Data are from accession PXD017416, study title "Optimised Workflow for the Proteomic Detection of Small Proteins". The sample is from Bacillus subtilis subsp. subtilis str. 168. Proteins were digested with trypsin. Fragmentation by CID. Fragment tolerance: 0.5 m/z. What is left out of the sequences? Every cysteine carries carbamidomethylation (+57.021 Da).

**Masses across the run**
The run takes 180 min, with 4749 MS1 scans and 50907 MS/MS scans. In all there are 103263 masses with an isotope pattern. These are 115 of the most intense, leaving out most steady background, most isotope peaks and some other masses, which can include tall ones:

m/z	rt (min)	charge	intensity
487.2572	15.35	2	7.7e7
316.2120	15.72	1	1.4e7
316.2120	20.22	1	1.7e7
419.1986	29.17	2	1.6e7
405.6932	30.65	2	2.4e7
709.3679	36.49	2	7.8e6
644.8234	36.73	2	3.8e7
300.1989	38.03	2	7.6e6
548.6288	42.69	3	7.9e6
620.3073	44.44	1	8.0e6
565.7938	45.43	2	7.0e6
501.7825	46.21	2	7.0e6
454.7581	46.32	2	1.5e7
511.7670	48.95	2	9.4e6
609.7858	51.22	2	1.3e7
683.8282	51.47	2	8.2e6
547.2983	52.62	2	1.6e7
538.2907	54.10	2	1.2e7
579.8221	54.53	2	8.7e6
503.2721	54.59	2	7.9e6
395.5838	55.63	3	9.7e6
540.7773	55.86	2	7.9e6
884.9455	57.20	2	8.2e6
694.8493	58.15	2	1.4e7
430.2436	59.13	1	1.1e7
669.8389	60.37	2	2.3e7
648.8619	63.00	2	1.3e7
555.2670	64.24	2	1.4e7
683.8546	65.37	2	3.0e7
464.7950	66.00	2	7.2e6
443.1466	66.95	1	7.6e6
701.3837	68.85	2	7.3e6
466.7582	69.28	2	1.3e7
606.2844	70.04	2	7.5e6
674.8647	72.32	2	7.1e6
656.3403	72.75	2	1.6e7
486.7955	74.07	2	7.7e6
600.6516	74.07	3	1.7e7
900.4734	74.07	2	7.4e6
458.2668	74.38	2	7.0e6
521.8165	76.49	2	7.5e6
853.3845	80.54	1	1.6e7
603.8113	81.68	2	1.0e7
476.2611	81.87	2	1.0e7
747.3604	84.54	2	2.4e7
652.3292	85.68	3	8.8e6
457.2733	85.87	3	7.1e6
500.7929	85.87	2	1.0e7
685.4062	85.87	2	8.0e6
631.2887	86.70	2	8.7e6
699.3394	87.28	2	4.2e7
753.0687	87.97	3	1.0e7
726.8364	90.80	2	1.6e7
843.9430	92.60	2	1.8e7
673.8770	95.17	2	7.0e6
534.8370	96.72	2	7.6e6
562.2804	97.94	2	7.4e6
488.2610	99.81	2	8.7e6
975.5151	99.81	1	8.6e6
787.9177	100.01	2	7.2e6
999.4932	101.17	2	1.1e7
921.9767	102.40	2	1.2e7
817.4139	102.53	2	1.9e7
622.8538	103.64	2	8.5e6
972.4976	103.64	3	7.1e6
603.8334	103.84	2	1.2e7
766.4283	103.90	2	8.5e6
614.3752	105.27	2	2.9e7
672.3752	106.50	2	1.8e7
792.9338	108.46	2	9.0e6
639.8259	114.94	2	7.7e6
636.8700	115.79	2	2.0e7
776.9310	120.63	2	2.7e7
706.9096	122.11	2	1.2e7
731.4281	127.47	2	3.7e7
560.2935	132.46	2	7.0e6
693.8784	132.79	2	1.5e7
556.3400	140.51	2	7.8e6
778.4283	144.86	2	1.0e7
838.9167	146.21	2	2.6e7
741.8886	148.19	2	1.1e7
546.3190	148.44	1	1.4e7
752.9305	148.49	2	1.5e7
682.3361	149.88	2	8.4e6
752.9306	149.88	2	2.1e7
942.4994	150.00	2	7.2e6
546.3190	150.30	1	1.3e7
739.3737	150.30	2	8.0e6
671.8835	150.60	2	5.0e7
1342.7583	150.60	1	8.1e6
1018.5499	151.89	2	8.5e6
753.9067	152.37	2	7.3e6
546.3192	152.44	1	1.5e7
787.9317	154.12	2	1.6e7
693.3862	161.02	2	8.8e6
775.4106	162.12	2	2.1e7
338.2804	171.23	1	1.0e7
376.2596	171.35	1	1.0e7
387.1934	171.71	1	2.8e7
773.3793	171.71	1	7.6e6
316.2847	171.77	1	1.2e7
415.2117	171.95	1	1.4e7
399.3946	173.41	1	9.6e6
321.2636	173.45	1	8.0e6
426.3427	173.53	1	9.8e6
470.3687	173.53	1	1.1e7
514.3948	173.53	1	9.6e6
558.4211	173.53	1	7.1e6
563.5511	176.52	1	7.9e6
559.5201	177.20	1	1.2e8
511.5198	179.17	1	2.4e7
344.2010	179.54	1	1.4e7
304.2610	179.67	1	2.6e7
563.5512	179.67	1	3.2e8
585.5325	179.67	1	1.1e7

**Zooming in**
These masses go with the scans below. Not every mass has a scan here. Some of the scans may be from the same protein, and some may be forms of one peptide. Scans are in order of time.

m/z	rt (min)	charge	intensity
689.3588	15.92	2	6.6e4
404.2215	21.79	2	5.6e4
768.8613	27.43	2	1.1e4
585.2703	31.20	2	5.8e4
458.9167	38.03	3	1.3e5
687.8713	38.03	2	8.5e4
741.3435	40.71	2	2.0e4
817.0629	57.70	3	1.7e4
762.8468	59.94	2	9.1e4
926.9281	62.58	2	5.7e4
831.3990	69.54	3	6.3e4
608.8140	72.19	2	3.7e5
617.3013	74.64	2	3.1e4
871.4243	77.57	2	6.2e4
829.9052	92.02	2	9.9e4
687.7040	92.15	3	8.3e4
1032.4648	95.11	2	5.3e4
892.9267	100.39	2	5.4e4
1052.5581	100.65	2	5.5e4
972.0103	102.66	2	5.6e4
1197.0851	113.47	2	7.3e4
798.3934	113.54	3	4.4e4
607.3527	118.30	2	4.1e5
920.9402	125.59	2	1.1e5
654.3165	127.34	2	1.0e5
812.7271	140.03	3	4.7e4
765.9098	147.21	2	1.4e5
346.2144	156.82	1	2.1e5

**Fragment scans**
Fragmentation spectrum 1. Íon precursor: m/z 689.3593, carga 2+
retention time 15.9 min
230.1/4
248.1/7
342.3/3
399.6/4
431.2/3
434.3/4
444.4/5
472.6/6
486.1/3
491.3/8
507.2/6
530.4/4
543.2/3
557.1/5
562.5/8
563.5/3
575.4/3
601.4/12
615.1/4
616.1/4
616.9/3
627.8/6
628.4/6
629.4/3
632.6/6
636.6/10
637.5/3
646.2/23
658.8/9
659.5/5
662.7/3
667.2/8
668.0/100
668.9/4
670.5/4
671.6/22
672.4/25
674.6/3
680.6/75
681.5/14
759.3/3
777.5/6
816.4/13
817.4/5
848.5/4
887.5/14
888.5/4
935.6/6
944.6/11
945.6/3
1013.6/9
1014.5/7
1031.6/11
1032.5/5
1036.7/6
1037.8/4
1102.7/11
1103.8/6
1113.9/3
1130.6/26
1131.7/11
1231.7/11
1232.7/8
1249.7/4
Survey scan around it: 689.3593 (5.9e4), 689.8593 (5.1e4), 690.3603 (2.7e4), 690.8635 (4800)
Assignment: (carb)-AARTSASQAGSVTK, strong
Source protein: tRNA nuclease WapA (wapA, Q07833)
Peak identities: p-H2O++ = 680.6 | b12 = 1130.6 | y7-H2O = 672.4 | b7-NH3 = 671.6 | b9 = 887.5 | b8 = 816.4 | b6 = 601.4 | b10 = 944.6 | b13 = 1231.7 | b12 M+1 = 1131.7 | a12 = 1102.7 | b11 = 1031.6 | b11-H2O = 1013.6 | y6 = 562.5 | b13 M+1 = 1232.7 | y5 = 491.3 | y2 = 248.1 | y11 = 1036.7 | y13++ = 632.6 | y8 = 777.5 | y10 = 935.6 | b8 M+1 = 817.4 | b11 M+1 = 1032.5 | y4 = 434.3 | y11 M+1 = 1037.8 | b5 = 530.4 | b9 M+1 = 888.5 | y9 = 848.5 | b7-H2O = 670.5 | y6 M+1 = 563.5 | b3 = 342.3 | b10 M+1 = 945.6

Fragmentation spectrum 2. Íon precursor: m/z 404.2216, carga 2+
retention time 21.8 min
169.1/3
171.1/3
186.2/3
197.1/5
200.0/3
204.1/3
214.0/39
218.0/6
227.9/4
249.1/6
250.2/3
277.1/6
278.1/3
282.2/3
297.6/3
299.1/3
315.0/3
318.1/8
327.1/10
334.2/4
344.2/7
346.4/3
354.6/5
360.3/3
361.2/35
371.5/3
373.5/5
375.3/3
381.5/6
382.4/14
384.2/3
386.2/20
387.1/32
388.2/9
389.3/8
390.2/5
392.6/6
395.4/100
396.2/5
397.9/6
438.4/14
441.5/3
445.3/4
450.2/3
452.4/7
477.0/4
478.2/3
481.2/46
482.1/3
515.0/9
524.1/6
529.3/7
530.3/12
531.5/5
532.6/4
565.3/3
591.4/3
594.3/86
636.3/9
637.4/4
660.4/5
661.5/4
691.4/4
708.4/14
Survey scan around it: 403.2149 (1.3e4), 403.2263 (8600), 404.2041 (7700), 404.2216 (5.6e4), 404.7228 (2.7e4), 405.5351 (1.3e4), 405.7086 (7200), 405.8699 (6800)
Assignment: VNIYNGK, very strong
Source protein: tRNA nuclease WapA (wapA, Q07833)
Peak identities: p-H2O++ = 395.4 | y5 = 594.3 | y4 = 481.2 | b2 = 214.0 | y6 = 708.4 | b3 = 327.1 | y3 = 318.1 | b2-NH3 = 197.1 | a3 = 299.1 | y4 M+1 = 482.1 | y2 = 204.1

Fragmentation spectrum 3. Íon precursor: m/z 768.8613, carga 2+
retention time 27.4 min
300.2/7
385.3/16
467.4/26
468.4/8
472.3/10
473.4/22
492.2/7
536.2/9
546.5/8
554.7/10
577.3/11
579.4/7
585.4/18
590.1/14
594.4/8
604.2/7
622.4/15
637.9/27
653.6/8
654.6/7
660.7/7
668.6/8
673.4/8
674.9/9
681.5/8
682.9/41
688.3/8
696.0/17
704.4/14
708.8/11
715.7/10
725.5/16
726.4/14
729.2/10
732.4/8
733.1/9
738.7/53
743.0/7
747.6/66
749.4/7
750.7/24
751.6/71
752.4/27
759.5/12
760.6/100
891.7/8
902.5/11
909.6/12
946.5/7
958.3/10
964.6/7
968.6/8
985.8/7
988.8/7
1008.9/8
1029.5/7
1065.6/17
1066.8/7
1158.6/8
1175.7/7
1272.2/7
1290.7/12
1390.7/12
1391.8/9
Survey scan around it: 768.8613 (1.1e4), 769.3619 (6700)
Assignment: (carb)-EGEITSERTENTK, moderate
Source protein: tRNA nuclease WapA (wapA, Q07833), if the peptide is right
Peak identities: y12++ = 682.9 | b8++ or y4-H2O = 473.4 | y9 = 1065.6 | b12++ = 696.0 | y10++ = 590.1 | b12 = 1390.7 | y11-NH3 = 1290.7 | b4 = 472.3 | b12 M+1 = 1391.8 | b10-NH3 = 1158.6 | y8 = 964.6 | b9-NH3 = 1029.5 | b10 = 1175.7 | y9 M+1 = 1066.8 | y8-H2O = 946.5

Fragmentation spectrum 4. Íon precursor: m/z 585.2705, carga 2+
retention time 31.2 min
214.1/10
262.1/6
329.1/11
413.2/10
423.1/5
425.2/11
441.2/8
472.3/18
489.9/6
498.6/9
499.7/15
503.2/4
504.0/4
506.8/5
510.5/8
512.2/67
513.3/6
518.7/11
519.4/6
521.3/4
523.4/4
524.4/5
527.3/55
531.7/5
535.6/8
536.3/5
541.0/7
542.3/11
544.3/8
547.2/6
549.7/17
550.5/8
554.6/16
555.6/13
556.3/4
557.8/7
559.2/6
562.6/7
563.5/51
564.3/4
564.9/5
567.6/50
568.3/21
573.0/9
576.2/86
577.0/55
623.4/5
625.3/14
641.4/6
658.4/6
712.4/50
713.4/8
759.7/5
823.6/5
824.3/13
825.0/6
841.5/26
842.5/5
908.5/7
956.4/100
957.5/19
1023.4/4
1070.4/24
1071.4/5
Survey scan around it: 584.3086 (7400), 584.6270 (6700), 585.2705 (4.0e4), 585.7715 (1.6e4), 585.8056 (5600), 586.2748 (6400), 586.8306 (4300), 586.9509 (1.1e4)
Assignment: VNDESISYDK, very strong
Source protein: tRNA nuclease WapA (wapA, Q07833)
Peak identities: y8 = 956.4 | p-H2O++ = 576.2 | y4 = 512.2 | y6 = 712.4 | y7 = 841.5 | y9 = 1070.4 | y8 M+1 = 957.5 | y5 = 625.3 | y7-NH3 = 824.3 | y3 = 425.2 | b3 = 329.1 | b2 = 214.1 | b4-NH3 = 441.2 | y6 M+1 = 713.4 | b8 = 908.5 | y2 = 262.1 | b6 = 658.4 | y4 M+1 = 513.3 | y7 M+1 = 842.5 | y9 M+1 = 1071.4 | b9 = 1023.4

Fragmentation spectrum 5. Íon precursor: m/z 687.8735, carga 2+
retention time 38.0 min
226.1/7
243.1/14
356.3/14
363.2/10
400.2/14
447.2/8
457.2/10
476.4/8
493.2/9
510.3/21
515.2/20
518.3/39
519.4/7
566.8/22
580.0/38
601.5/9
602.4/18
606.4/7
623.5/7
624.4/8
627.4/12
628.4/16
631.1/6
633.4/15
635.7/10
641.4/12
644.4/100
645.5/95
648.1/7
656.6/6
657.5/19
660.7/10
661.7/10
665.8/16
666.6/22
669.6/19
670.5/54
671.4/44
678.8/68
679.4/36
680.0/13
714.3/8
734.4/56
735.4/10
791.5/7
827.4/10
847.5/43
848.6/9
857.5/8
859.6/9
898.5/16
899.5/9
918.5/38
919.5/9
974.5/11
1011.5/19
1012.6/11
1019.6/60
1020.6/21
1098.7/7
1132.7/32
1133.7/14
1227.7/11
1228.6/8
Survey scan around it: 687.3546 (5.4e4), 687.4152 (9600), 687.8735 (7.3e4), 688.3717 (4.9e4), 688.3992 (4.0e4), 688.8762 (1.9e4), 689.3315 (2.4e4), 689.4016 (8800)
Assignment: NQLTAITDASGRK, very strong
Source protein: tRNA nuclease WapA (wapA, Q07833)
Peak identities: p-H2O++ = 678.8 | y10 = 1019.6 | y7 = 734.4 | y8 = 847.5 | y5 = 518.3 | y9 = 918.5 | y11 = 1132.7 | y11++ = 566.8 | b5-H2O = 510.3 | y10 M+1 = 1020.6 | y6 = 633.4 | b2 = 243.1 | y11 M+1 = 1133.7 | b3 = 356.3 | b6 = 641.4 | b4 = 457.2 | y7 M+1 = 735.4 | y9 M+1 = 919.5 | y8 M+1 = 848.6 | b6-NH3 = 624.4 | b8 = 857.5 | y4 = 447.2 | b12 = 1228.6 | b2-NH3 = 226.1 | y5 M+1 = 519.4 | b6-H2O = 623.5 | y12++ = 631.1

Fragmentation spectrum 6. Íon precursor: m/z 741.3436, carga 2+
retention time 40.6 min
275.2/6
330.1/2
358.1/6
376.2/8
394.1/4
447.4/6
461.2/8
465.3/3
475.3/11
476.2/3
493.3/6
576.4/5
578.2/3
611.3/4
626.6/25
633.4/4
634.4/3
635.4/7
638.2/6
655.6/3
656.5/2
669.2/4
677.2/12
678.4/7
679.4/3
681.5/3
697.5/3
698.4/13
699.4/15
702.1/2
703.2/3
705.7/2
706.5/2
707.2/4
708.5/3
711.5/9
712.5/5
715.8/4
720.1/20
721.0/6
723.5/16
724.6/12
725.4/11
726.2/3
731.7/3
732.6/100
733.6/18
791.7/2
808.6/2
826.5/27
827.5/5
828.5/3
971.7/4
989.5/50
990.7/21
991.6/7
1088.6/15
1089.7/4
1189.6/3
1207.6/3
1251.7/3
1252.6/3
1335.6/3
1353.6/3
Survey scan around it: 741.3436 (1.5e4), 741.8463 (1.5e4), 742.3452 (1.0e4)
Assignment: ETYVYSYDADKK, very strong
Source protein: tRNA nuclease WapA (wapA, Q07833)
Peak identities: p-H2O++ = 732.6 | y8 = 989.5 | y7 = 826.5 | y10++ = 626.6 | y8 M+1 = 990.7 | y9 = 1088.6 | y11++ = 677.2 | b4-H2O = 475.3 | b3-H2O = 376.2 | y4 = 461.2 | b4 = 493.3 | y2 = 275.2 | y7 M+1 = 827.5 | y5 = 576.4 | b3 = 394.1 | y9 M+1 = 1089.7 | b4-H2O M+1 = 476.2 | y10 = 1251.7 | b10 = 1207.6 | b10-H2O = 1189.6 | a4 = 465.3

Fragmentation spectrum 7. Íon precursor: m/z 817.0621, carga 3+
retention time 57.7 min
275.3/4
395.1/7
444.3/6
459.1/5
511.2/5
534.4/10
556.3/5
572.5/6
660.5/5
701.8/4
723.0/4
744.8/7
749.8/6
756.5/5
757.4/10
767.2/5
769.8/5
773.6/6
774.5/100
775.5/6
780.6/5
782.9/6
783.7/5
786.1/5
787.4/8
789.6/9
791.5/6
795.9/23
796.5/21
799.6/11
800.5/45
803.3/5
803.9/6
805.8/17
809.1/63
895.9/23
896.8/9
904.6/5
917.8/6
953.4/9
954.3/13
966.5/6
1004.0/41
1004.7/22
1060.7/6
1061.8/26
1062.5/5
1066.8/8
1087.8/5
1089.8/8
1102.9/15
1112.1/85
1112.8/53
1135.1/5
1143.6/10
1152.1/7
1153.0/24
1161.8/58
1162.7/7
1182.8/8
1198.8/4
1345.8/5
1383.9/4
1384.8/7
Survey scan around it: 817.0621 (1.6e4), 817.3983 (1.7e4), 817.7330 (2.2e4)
Assignment: KVTDTDGTVTSYDYDSEGRLVK, very strong
Source protein: tRNA nuclease WapA (wapA, Q07833)
Peak identities: y18++ = 1004.0 | y16++ = 895.9 | y17++ = 953.4 | b4 = 444.3 | y5 = 572.5 | b6 = 660.5

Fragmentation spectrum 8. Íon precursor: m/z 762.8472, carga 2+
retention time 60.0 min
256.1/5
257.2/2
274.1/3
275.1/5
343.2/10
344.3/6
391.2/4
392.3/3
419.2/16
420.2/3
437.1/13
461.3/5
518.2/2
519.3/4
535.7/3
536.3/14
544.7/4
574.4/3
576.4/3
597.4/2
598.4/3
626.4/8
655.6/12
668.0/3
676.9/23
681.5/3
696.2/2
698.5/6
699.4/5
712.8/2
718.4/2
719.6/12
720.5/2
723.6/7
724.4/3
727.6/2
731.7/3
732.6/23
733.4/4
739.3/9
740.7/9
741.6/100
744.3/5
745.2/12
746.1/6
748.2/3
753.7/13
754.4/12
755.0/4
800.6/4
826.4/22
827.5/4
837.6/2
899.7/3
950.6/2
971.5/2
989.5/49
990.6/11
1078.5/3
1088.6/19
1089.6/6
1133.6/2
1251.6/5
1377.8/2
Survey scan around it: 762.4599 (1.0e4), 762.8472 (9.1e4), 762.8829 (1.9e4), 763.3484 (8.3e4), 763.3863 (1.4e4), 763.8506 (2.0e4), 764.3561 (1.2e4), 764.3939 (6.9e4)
Against scan 6, the neutral mass is about 43.01 Da heavier. Shared peaks include scan 6's y4, y5, y7, y8, y9, y10, y10++ and y11++. Shifted by that mass: that scan's b3 to 437.1, b4 to 536.3.
Assignment: (carb)-ETYVYSYDADKK, strong
Source protein: tRNA nuclease WapA (wapA, Q07833)
Peak identities: y8 = 989.5 | y11++ = 676.9 | y7 = 826.4 | y9 = 1088.6 | b3-H2O = 419.2 | b4 = 536.3 | b3 = 437.1 | p-H2O++ = 753.7 | y8 M+1 = 990.6 | y6 = 739.3 | y10++ = 626.4 | y9 M+1 = 1089.6 | y10 = 1251.6 | y4 = 461.3 | y2 = 275.1 | b2-H2O = 256.1 | y7 M+1 = 827.5 | b4-NH3 = 519.3 | y5 = 576.4 | b2 = 274.1 | b4-H2O = 518.2 | y8-H2O = 971.5

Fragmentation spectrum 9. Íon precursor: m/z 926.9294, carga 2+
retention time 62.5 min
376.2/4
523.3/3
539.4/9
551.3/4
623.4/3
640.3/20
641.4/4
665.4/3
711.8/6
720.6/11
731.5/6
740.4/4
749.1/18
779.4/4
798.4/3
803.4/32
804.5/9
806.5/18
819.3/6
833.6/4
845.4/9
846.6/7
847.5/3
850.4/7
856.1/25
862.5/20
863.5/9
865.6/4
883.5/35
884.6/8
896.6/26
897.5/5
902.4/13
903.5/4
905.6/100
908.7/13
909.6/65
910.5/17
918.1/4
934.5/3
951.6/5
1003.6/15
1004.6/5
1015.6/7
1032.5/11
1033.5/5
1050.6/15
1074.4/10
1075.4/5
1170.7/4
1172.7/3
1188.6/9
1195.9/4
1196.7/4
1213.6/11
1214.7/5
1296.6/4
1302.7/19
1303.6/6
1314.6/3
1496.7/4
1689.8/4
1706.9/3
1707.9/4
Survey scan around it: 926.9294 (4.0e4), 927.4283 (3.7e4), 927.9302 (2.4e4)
Assignment: (carb)-VVDGHNNATVYTYNDK, strong
Source protein: tRNA nuclease WapA (wapA, Q07833)
Peak identities: y6 = 803.4 | y15++ = 856.1 | y5 = 640.3 | y11 = 1302.7 | y13++ = 749.1 | y14++ = 806.5 | b10 = 1050.6 | y8 = 1003.6 | y7 = 902.4 | b10-H2O = 1032.5 | y12++ = 720.6 | b11 = 1213.6 | y9 = 1074.4 | y6 M+1 = 804.5 | y10 = 1188.6 | y4 = 539.4 | b8 = 850.4 | y11 M+1 = 1303.6 | b11 M+1 = 1214.7 | b9 = 951.6 | y9 M+1 = 1075.4 | y8 M+1 = 1004.6 | b7 = 779.4 | b12-H2O = 1296.6 | y5 M+1 = 641.4 | b8-NH3 = 833.6 | y13 = 1496.7 | b15-NH3 = 1689.8 | b15 M+1 = 1707.9 | p-H2O++ = 918.1 | y7 M+1 = 903.5 | y10-H2O = 1170.7 | y3 = 376.2 | b5 = 551.3 | b12 = 1314.6 | y5-NH3 = 623.4 | b15 = 1706.9 | b6 = 665.4 | b9-NH3 = 934.5 | a5 = 523.3

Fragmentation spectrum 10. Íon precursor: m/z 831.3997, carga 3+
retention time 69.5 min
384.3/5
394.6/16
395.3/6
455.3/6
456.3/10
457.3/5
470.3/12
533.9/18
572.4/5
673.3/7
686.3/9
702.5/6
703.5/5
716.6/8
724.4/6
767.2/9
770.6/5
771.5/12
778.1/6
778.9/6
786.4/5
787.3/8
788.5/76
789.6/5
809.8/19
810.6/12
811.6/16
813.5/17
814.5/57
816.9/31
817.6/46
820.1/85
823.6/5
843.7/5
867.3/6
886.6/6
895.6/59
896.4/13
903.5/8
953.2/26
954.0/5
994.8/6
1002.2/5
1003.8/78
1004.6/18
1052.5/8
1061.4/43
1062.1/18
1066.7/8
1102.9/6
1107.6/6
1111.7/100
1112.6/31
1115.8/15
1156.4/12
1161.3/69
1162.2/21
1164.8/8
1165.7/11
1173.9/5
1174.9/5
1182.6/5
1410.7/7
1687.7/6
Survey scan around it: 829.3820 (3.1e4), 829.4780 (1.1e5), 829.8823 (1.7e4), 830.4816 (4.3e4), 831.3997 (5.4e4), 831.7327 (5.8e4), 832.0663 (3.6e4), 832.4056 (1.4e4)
Compared with scan 7, this peptide measures about 43.01 Da heavier. Shared peaks include that scan's y5, y16++, y17++ and y18++.
Assignment: (carb)-KVTDTDGTVTSYDYDSEGRLVK, moderate; else K(carb)VTDTDGTVTSYDYDSEGRLVK, very weak
The doubt is over which residue is modified.
Source protein: tRNA nuclease WapA (wapA, Q07833)
Peak identities (first sequence): y20++ = 1111.7 | y18++ = 1003.8 | y7 = 788.5 | y21++ = 1161.3 | y16++ = 895.6 | y19++ or b10 = 1061.4 | y17++ = 953.2 | y9++ = 533.9 | y7++ = 394.6 | y7-NH3 = 771.5 | b4-NH3 = 470.3 | y13++ = 767.2 | b6-NH3 = 686.3 | y12++ = 716.6 | y8 = 903.5 | y9 = 1066.7 | y15++ = 867.3 | b15-NH3 = 1687.7 | y7-H2O = 770.6 | b14-H2O++ = 786.4 | y5 = 572.4 | y7 M+1 = 789.6

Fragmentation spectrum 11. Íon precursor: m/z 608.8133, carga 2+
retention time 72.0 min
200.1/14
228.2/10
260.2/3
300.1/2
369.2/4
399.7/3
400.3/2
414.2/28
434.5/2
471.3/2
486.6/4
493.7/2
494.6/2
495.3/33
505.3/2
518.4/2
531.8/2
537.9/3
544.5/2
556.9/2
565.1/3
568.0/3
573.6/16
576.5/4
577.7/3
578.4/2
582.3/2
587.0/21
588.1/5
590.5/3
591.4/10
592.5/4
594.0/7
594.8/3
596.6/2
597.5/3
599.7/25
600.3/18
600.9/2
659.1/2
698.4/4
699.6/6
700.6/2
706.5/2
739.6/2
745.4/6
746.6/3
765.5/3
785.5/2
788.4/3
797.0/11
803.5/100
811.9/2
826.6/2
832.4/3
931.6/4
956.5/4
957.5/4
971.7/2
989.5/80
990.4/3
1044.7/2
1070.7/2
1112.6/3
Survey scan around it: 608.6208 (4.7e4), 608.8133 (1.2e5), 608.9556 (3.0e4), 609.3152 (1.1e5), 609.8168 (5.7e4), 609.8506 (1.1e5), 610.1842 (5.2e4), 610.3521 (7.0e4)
Assignment: NIWPTSEEIK, very strong
Source protein: tRNA nuclease WapA (wapA, Q07833)
Peak identities: y7 = 803.5 | y8 = 989.5 | y8++ = 495.3 | b3 = 414.2 | p-H2O++ = 599.7 | a2 = 200.1 | b2 = 228.2 | b8 = 957.5 | y2 = 260.2 | y8 M+1 = 990.4 | y6 = 706.5 | y4 = 518.4 | y7-H2O = 785.5

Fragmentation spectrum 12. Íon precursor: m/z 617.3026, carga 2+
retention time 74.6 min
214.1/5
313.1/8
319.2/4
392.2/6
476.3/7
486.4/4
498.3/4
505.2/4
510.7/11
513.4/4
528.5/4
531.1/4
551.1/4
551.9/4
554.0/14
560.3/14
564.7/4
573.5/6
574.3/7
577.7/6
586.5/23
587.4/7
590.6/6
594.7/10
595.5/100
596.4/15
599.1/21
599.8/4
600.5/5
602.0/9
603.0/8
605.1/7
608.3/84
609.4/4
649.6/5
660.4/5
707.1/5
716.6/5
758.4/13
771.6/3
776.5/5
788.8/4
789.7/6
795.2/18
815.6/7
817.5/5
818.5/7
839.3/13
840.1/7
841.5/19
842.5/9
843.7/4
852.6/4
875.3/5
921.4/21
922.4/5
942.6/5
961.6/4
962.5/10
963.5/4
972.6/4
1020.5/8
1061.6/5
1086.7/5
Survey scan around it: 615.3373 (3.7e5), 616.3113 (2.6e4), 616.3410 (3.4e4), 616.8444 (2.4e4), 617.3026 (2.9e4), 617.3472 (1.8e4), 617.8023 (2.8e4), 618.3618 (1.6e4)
Assignment: (carb)-AVVYMEVDHK, moderate
Source protein: tRNA nuclease WapA (wapA, Q07833), if the peptide is right
Peak identities: p-H2O++ = 608.3 | y7 = 921.4 | y9++ = 560.3 | y6 = 758.4 | y8++ = 510.7 | y8 = 1020.5 | b3 = 313.1 | b4 = 476.3 | b7-H2O = 817.5 | b2 = 214.1 | y4 = 498.3

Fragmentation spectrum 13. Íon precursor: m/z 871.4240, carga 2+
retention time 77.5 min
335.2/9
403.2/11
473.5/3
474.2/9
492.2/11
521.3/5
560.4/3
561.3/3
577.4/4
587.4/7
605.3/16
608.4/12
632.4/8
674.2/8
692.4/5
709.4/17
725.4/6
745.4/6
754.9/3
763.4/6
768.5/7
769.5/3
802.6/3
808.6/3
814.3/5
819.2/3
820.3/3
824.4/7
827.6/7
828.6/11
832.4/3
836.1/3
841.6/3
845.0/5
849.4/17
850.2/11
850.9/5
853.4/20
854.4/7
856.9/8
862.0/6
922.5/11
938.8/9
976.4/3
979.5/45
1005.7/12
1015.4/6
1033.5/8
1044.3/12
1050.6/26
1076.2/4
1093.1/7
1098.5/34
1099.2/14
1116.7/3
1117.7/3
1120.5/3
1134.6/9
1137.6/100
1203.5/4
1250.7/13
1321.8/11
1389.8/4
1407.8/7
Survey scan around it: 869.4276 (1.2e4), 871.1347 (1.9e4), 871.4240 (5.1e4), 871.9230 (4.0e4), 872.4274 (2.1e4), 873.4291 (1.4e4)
Assignment: EYQAISAGNVTSWSTK, very strong
Source protein: tRNA nuclease WapA (wapA, Q07833)
Peak identities: y11 = 1137.6 | y9 = 979.5 | y10 = 1050.6 | y6 = 709.4 | b5 = 605.3 | y12 = 1250.7 | y5 = 608.4 | b3-H2O = 403.2 | y8 = 922.5 | y13 = 1321.8 | b4 = 492.2 | y3 = 335.2 | b11 = 1134.6 | b4-H2O = 474.2 | b5-H2O = 587.4 | b13 = 1407.8 | y14++ = 725.4 | b7 = 763.4 | b7-H2O = 745.4 | y4 = 521.3 | b13-H2O = 1389.8 | a5 = 577.4 | b8 = 820.3 | y11-NH3 = 1120.5

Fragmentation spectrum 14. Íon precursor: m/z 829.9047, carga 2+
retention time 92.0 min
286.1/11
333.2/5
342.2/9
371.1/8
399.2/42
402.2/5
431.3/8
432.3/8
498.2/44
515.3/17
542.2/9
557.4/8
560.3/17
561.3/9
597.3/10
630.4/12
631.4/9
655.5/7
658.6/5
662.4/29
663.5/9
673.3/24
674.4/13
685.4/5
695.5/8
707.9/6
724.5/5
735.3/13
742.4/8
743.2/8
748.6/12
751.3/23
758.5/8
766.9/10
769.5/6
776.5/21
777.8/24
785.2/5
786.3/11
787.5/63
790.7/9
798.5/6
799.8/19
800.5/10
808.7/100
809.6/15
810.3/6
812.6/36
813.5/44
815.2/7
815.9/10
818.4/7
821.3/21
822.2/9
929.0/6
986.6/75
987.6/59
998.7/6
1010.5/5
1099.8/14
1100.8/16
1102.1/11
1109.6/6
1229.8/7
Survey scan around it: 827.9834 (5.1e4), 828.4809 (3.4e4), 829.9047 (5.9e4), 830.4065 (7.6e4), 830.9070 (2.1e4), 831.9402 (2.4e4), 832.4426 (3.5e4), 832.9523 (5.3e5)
Assignment: (carb)-DGSGAELPINPGPTYK, very weak
Source protein: tRNA nuclease WapA (wapA, Q07833), if the peptide is right
Peak identities: y9 = 986.6 | y9 M+1 = 987.6 | y6 = 662.4 | b7 = 673.3 | y7 = 776.5 | p-H2O++ = 821.3 | b6 = 560.3 | y10 = 1099.8 | b7 M+1 = 674.4 | b4-H2O = 342.2 | b6-H2O = 542.2 | y6 M+1 = 663.5 | b5 = 431.3 | a8 = 742.4 | y7-H2O = 758.5

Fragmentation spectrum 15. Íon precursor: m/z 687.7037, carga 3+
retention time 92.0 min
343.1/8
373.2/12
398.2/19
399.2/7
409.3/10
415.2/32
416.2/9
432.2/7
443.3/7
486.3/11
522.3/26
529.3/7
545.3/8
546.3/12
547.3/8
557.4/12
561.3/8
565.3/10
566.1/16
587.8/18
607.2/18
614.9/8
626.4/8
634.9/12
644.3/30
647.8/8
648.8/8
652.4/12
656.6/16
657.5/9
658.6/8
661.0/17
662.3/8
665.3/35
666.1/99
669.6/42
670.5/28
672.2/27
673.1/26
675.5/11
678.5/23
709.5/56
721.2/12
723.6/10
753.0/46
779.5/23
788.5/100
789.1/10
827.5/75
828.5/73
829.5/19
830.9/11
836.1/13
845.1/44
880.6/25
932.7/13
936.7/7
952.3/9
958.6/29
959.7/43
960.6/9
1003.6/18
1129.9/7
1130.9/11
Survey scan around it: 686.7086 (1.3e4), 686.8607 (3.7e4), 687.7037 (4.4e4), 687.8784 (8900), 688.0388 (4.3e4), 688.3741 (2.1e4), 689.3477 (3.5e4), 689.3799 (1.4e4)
Assignment: DGEAIASPAATPALPDIARPK, strong
Source protein: tRNA nuclease WapA (wapA, Q07833)
Peak identities: y16++ = 788.5 | y14++ = 709.5 | y15++ = 753.0 | y17++ = 845.1 | b7 = 644.3 | y18++ = 880.6 | y7-NH3 or y16-H2O++ = 779.5 | y13++ = 661.0 | b4 = 373.2 | b6 = 557.4 | b5 = 486.3 | b7-H2O = 626.4 | a6 = 529.3

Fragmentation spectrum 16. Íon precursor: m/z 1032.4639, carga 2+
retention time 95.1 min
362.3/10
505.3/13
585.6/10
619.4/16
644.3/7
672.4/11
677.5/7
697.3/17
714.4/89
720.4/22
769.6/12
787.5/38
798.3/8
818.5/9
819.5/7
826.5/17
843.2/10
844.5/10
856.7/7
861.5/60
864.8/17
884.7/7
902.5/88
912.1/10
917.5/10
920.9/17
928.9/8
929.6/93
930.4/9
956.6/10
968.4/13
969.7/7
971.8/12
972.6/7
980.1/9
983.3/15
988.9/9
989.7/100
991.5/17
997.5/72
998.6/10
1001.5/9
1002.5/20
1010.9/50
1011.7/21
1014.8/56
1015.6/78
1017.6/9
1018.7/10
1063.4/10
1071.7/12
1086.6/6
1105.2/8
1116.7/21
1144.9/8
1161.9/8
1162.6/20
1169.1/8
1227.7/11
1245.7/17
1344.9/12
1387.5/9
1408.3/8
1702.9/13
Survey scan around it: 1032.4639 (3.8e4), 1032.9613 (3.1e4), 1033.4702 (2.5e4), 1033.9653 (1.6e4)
Assignment: (carb)-YEGNNVVEDVDPNDVGTGK, strong
Source protein: tRNA nuclease WapA (wapA, Q07833)
Peak identities: y18++ = 929.6 | y9 = 902.5 | y8 = 787.5 | b6 = 720.4 | y11 = 1116.7 | b10 = 1162.6 | y12 = 1245.7 | b15 = 1702.9 | y13 = 1344.9 | y12-H2O = 1227.7 | y4 = 362.3 | y10 = 1001.5 | b7 = 819.5 | y9-H2O = 884.7

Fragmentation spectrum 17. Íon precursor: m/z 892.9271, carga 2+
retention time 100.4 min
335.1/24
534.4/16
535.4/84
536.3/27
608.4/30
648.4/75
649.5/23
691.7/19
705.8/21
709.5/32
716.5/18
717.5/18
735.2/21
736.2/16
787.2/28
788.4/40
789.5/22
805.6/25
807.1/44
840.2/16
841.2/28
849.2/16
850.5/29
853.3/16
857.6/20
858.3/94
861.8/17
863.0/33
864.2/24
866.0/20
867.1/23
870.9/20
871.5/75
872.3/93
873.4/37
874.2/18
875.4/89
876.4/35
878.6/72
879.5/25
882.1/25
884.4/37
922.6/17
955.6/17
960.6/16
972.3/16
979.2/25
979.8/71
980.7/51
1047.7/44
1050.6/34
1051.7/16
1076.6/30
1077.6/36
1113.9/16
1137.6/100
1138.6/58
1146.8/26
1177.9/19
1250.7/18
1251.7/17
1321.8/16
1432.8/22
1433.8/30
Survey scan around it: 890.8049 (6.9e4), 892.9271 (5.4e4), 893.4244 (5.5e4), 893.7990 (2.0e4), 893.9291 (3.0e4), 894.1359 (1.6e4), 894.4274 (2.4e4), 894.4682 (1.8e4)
Relative to scan 13, the neutral mass is about 43.01 Da heavier. The peaks in common include that scan's y5, y6, y8, y9, y10, y11, y12 and y13. Moved by the same mass: that scan's b4 to 535.4, b5 to 648.4.
Assignment: (carb)-EYQAISAGNVTSWSTK, strong
Source protein: tRNA nuclease WapA (wapA, Q07833)
Peak identities: y11 = 1137.6 | b4 = 535.4 | b5 = 648.4 | y9 = 979.8 | y11 M+1 = 1138.6 | y9 M+1 = 980.7 | y15++ = 807.1 | b7-H2O = 788.4 | p-H2O++ = 884.4 | y10 = 1050.6 | y6 = 709.5 | y5 = 608.4 | b10 = 1076.6 | b13-NH3 = 1433.8 | b4 M+1 = 536.3 | y3 = 335.1 | b5 M+1 = 649.5 | b13-H2O or y14-NH3 = 1432.8 | b6 = 735.2 | y12 = 1250.7 | y12 M+1 = 1251.7 | y8 = 922.6 | y10 M+1 = 1051.7 | b9-NH3 = 960.6 | y13 = 1321.8

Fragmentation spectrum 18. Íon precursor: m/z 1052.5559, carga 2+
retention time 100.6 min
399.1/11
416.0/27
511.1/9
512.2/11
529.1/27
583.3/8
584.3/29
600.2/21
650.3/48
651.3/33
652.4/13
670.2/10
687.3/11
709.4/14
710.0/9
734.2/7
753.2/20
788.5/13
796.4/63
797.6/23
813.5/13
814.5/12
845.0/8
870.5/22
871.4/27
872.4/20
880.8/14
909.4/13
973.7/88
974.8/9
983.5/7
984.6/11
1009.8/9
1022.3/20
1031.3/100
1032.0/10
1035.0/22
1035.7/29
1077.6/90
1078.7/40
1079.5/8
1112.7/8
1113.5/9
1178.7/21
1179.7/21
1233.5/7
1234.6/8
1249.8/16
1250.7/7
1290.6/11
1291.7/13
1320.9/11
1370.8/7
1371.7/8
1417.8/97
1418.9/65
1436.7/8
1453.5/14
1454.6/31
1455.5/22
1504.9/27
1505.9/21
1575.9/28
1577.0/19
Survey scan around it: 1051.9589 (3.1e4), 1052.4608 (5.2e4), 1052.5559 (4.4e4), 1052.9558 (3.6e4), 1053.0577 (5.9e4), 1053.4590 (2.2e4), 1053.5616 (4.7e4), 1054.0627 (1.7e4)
Against scan 15, this peptide measures about 43.01 Da heavier. Recurring here: scan 15's y14++, y15++, y16++, y17++ and y18++. Moved by the same mass: scan 15's b4 to 416.0, b5 to 529.1, b6 to 600.2, b7 to 687.3.
Assignment: (carb)-DGEAIASPAATPALPDIARPK, moderate
Source protein: tRNA nuclease WapA (wapA, Q07833), if the peptide is right
Peak identities: y14 = 1417.8 | y10 = 1077.6 | y20++ = 973.7 | y14 M+1 = 1418.9 | y7 = 796.4 | y10 M+1 = 1078.7 | y5 = 584.3 | y16 = 1575.9 | b5 = 529.1 | b4 = 416.0 | y15 = 1504.9 | y7 M+1 = 797.6 | b6 = 600.2 | y15 M+1 = 1505.9 | y11 = 1178.7 | y15++ = 753.2 | y16 M+1 = 1577.0 | y12 = 1249.8 | y18++ = 880.8 | y14++ = 709.4 | y16++ = 788.5 | b7 = 687.3 | b14-H2O = 1290.6 | b5-NH3 = 512.2 | y13 = 1320.9 | b5-H2O = 511.1 | y17++ = 845.0 | y12 M+1 = 1250.7

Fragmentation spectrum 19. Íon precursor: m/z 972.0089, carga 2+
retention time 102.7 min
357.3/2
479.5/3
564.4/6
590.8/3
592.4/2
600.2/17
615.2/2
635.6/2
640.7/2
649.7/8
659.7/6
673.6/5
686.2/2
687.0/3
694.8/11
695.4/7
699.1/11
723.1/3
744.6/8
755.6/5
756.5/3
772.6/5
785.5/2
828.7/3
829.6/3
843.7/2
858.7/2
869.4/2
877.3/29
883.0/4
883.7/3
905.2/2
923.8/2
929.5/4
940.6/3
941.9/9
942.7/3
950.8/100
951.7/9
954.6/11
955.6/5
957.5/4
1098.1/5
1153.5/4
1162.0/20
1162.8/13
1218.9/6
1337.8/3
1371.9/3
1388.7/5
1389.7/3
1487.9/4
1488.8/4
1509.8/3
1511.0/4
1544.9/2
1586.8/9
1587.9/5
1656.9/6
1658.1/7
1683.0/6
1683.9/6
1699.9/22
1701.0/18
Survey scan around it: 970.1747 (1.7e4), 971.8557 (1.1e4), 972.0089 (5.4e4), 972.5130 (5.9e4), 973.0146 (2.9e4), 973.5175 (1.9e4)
Assignment: (carb)-FPSGTQEWNRAAVVIPK, strong
Source protein: tRNA nuclease WapA (wapA, Q07833)
Peak identities: y9-NH3 = 950.8 | y16++ = 877.3 | b15 = 1699.9 | b15 M+1 = 1701.0 | b12++ = 694.8 | y9-NH3 M+1 = 951.7 | b14 = 1586.8 | b13++ = 744.6 | b15-NH3 M+1 = 1683.9 | b15-NH3 = 1683.0 | b14 M+1 = 1587.9 | b12 = 1388.7 | b13 = 1487.9 | b13 M+1 = 1488.8 | b12 M+1 = 1389.7

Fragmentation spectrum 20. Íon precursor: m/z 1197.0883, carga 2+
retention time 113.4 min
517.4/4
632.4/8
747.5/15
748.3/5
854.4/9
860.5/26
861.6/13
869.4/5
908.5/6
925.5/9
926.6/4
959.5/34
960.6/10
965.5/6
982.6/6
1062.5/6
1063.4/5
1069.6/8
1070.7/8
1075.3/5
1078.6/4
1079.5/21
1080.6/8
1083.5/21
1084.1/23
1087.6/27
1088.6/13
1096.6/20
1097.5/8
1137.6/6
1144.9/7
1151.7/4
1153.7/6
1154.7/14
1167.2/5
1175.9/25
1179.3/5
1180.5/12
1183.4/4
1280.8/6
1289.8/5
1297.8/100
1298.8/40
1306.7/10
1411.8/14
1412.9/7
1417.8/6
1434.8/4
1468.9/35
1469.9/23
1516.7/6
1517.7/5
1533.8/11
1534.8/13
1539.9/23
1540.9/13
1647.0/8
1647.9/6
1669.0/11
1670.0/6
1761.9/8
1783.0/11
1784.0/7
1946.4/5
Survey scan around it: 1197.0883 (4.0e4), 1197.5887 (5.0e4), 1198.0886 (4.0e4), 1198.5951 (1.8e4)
Assignment: VQYGYNEAGNPIQVIDDAEGLK, very strong
Source protein: tRNA nuclease WapA (wapA, Q07833)
Peak identities: y12 = 1297.8 | y12 M+1 = 1298.8 | y14 = 1468.9 | y9 = 959.5 | y10 = 1087.6 | y8 = 860.5 | y15 = 1539.9 | y14 M+1 = 1469.9 | b10-NH3 = 1079.5 | y20++ = 1083.5 | b10 = 1096.6 | y7 = 747.5 | y13 = 1411.8 | y15 M+1 = 1540.9 | y8 M+1 = 861.6 | y10 M+1 = 1088.6 | y17 = 1783.0 | b14 = 1533.8 | y16 = 1669.0 | b12 = 1306.7 | y9 M+1 = 960.6 | b8 = 925.5 | b7 = 854.4 | b15 = 1647.0 | b10-NH3 M+1 = 1080.6 | y10-H2O = 1069.6 | b10 M+1 = 1097.5 | b16 = 1761.9 | y6 = 632.4 | y13 M+1 = 1412.9 | y17 M+1 = 1784.0 | b8-NH3 = 908.5 | b9-NH3 = 965.5 | y16 M+1 = 1670.0 | b14-NH3 = 1516.7 | b9 = 982.6 | b15 M+1 = 1647.9 | b13-NH3 = 1417.8 | y12-NH3 = 1280.8 | y7 M+1 = 748.3 | b12-NH3 = 1289.8 | b14-NH3 M+1 = 1517.7 | b8 M+1 = 926.6 | b13 = 1434.8 | y5 = 517.4 | b10-H2O = 1078.6

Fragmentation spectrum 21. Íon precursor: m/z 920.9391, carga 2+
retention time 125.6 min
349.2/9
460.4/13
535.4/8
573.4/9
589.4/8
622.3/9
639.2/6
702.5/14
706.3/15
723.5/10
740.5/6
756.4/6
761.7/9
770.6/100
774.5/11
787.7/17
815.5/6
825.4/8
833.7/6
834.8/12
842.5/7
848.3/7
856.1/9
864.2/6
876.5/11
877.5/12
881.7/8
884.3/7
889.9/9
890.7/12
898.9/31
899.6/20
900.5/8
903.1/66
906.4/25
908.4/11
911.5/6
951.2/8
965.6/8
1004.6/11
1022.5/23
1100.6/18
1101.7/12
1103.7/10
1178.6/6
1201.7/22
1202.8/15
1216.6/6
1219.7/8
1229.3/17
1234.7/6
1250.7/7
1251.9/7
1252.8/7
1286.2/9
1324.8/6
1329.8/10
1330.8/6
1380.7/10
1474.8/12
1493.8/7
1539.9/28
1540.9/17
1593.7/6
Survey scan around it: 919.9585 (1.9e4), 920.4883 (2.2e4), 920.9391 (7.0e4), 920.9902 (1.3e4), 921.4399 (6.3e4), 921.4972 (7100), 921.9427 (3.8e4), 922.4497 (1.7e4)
Assignment: (carb)-GFETLDLGNQTSWTTK, strong
Source protein: tRNA nuclease WapA (wapA, Q07833)
Peak identities: y9 = 1022.5 | b11-H2O = 1201.7 | b10-H2O = 1100.6 | b11-H2O M+1 = 1202.8 | b6 = 706.3 | b4-H2O = 460.4 | b13-H2O = 1474.8 | b10-H2O M+1 = 1101.7 | y9-H2O = 1004.6 | b8 = 876.5 | y6 = 723.5 | y5 = 622.3 | b5-H2O = 573.4 | y3 or a3 = 349.2 | b11 = 1219.7 | y8 = 965.6 | y4 = 535.4 | y11 = 1250.7

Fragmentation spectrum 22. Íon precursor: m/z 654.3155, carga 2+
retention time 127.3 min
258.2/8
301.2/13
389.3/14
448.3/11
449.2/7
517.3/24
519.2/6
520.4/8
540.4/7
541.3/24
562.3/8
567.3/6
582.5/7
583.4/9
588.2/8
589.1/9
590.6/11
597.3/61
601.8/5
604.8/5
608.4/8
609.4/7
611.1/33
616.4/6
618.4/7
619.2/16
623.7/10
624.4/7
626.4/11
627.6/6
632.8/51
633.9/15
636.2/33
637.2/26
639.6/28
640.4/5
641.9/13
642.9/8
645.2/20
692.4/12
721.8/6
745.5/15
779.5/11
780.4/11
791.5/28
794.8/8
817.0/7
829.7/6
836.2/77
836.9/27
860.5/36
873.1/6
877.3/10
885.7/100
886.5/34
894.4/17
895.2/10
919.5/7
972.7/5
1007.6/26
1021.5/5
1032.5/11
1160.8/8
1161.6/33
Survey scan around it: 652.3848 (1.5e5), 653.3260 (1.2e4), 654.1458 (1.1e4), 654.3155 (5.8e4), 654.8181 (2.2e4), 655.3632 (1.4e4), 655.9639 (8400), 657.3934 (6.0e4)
Assignment: (carb)-AWFDEVQLEK, strong
Source protein: tRNA nuclease WapA (wapA, Q07833)
Peak identities: y9++ = 597.3 | y7 = 860.5 | b9 = 1161.6 | b6 = 791.5 | y8 = 1007.6 | y4 = 517.3 | y6 = 745.5 | y3 = 389.3 | b2 = 301.2 | b5 = 692.4 | b8 = 1032.5 | b3 = 448.3 | y2-H2O = 258.2 | b7 = 919.5 | y5 = 616.4

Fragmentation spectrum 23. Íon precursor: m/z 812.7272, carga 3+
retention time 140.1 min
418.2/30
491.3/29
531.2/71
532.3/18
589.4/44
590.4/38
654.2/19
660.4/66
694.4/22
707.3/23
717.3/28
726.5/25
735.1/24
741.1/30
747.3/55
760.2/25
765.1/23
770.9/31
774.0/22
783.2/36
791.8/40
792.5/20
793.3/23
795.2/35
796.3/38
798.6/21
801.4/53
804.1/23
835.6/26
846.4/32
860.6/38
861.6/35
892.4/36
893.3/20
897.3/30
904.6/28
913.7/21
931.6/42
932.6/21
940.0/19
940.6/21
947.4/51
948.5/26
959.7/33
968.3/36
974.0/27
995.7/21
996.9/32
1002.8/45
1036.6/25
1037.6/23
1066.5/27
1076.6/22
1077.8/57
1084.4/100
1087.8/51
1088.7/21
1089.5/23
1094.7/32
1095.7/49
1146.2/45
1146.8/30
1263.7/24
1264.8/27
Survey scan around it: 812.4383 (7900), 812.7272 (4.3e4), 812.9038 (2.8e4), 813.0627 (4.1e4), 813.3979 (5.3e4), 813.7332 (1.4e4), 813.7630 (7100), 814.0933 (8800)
Assignment: (carb)-VQYGYNEAGNPIQVIDDAEGLK, weak
Source protein: tRNA nuclease WapA (wapA, Q07833), if the peptide is right
Peak identities: y7 = 747.3 | y10 = 1087.8 | y8 = 860.6 | y17++ = 892.4 | y9 = 959.7 | y15++ = 770.9 | b7 = 897.3 | b4 = 491.3 | y14++ = 735.1 | b20++ = 1089.5 | y10 M+1 = 1088.7 | b5 = 654.2

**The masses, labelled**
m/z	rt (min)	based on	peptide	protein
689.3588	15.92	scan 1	(carb)-AARTSASQAGSVTK	wapA
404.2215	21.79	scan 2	VNIYNGK	wapA
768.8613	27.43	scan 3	(carb)-EGEITSERTENTK (uncertain)	wapA, if the peptide is right
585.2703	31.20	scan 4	VNDESISYDK	wapA
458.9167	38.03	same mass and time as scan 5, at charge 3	NQLTAITDASGRK	wapA
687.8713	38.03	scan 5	NQLTAITDASGRK	wapA
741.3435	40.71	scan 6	ETYVYSYDADKK	wapA
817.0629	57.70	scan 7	KVTDTDGTVTSYDYDSEGRLVK	wapA
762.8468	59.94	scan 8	(carb)-ETYVYSYDADKK	wapA
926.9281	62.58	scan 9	(carb)-VVDGHNNATVYTYNDK	wapA
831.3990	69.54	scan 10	(carb)-KVTDTDGTVTSYDYDSEGRLVK (site uncertain)	wapA
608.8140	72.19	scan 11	NIWPTSEEIK	wapA
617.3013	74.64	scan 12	(carb)-AVVYMEVDHK (uncertain)	wapA, if the peptide is right
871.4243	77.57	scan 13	EYQAISAGNVTSWSTK	wapA
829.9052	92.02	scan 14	(carb)-DGSGAELPINPGPTYK (only a guess)	wapA, if the peptide is right
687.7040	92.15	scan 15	DGEAIASPAATPALPDIARPK	wapA
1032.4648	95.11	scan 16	(carb)-YEGNNVVEDVDPNDVGTGK	wapA
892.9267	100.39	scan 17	(carb)-EYQAISAGNVTSWSTK	wapA
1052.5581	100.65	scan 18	(carb)-DGEAIASPAATPALPDIARPK (uncertain)	wapA, if the peptide is right
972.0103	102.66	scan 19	(carb)-FPSGTQEWNRAAVVIPK	wapA
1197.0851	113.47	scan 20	VQYGYNEAGNPIQVIDDAEGLK	wapA
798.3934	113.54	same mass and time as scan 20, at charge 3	VQYGYNEAGNPIQVIDDAEGLK	wapA
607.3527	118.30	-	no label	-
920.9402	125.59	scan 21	(carb)-GFETLDLGNQTSWTTK	wapA
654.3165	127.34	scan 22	(carb)-AWFDEVQLEK	wapA
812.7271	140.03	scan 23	(carb)-VQYGYNEAGNPIQVIDDAEGLK (only a guess)	wapA, if the peptide is right
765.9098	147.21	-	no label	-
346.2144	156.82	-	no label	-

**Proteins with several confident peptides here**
- Scans 1, 2, 4, 5, 6, 7, 8, 9, 10, 11, 13, 15, 16, 17, 19, 20, 21 and 22: 15 peptides of tRNA nuclease WapA (wapA, Q07833). These scans cover residues 529-544, 661-676, 734-754, 787-793, 812-821, 1020-1048, 1081-1102, 1134-1145, 1157-1178, 1185-1203, 1439-1448, 1491-1504, 1559-1575 and 1973-1982 of its 2334 residues. Scans 3, 12, 14, 18 and 23 may belong here too.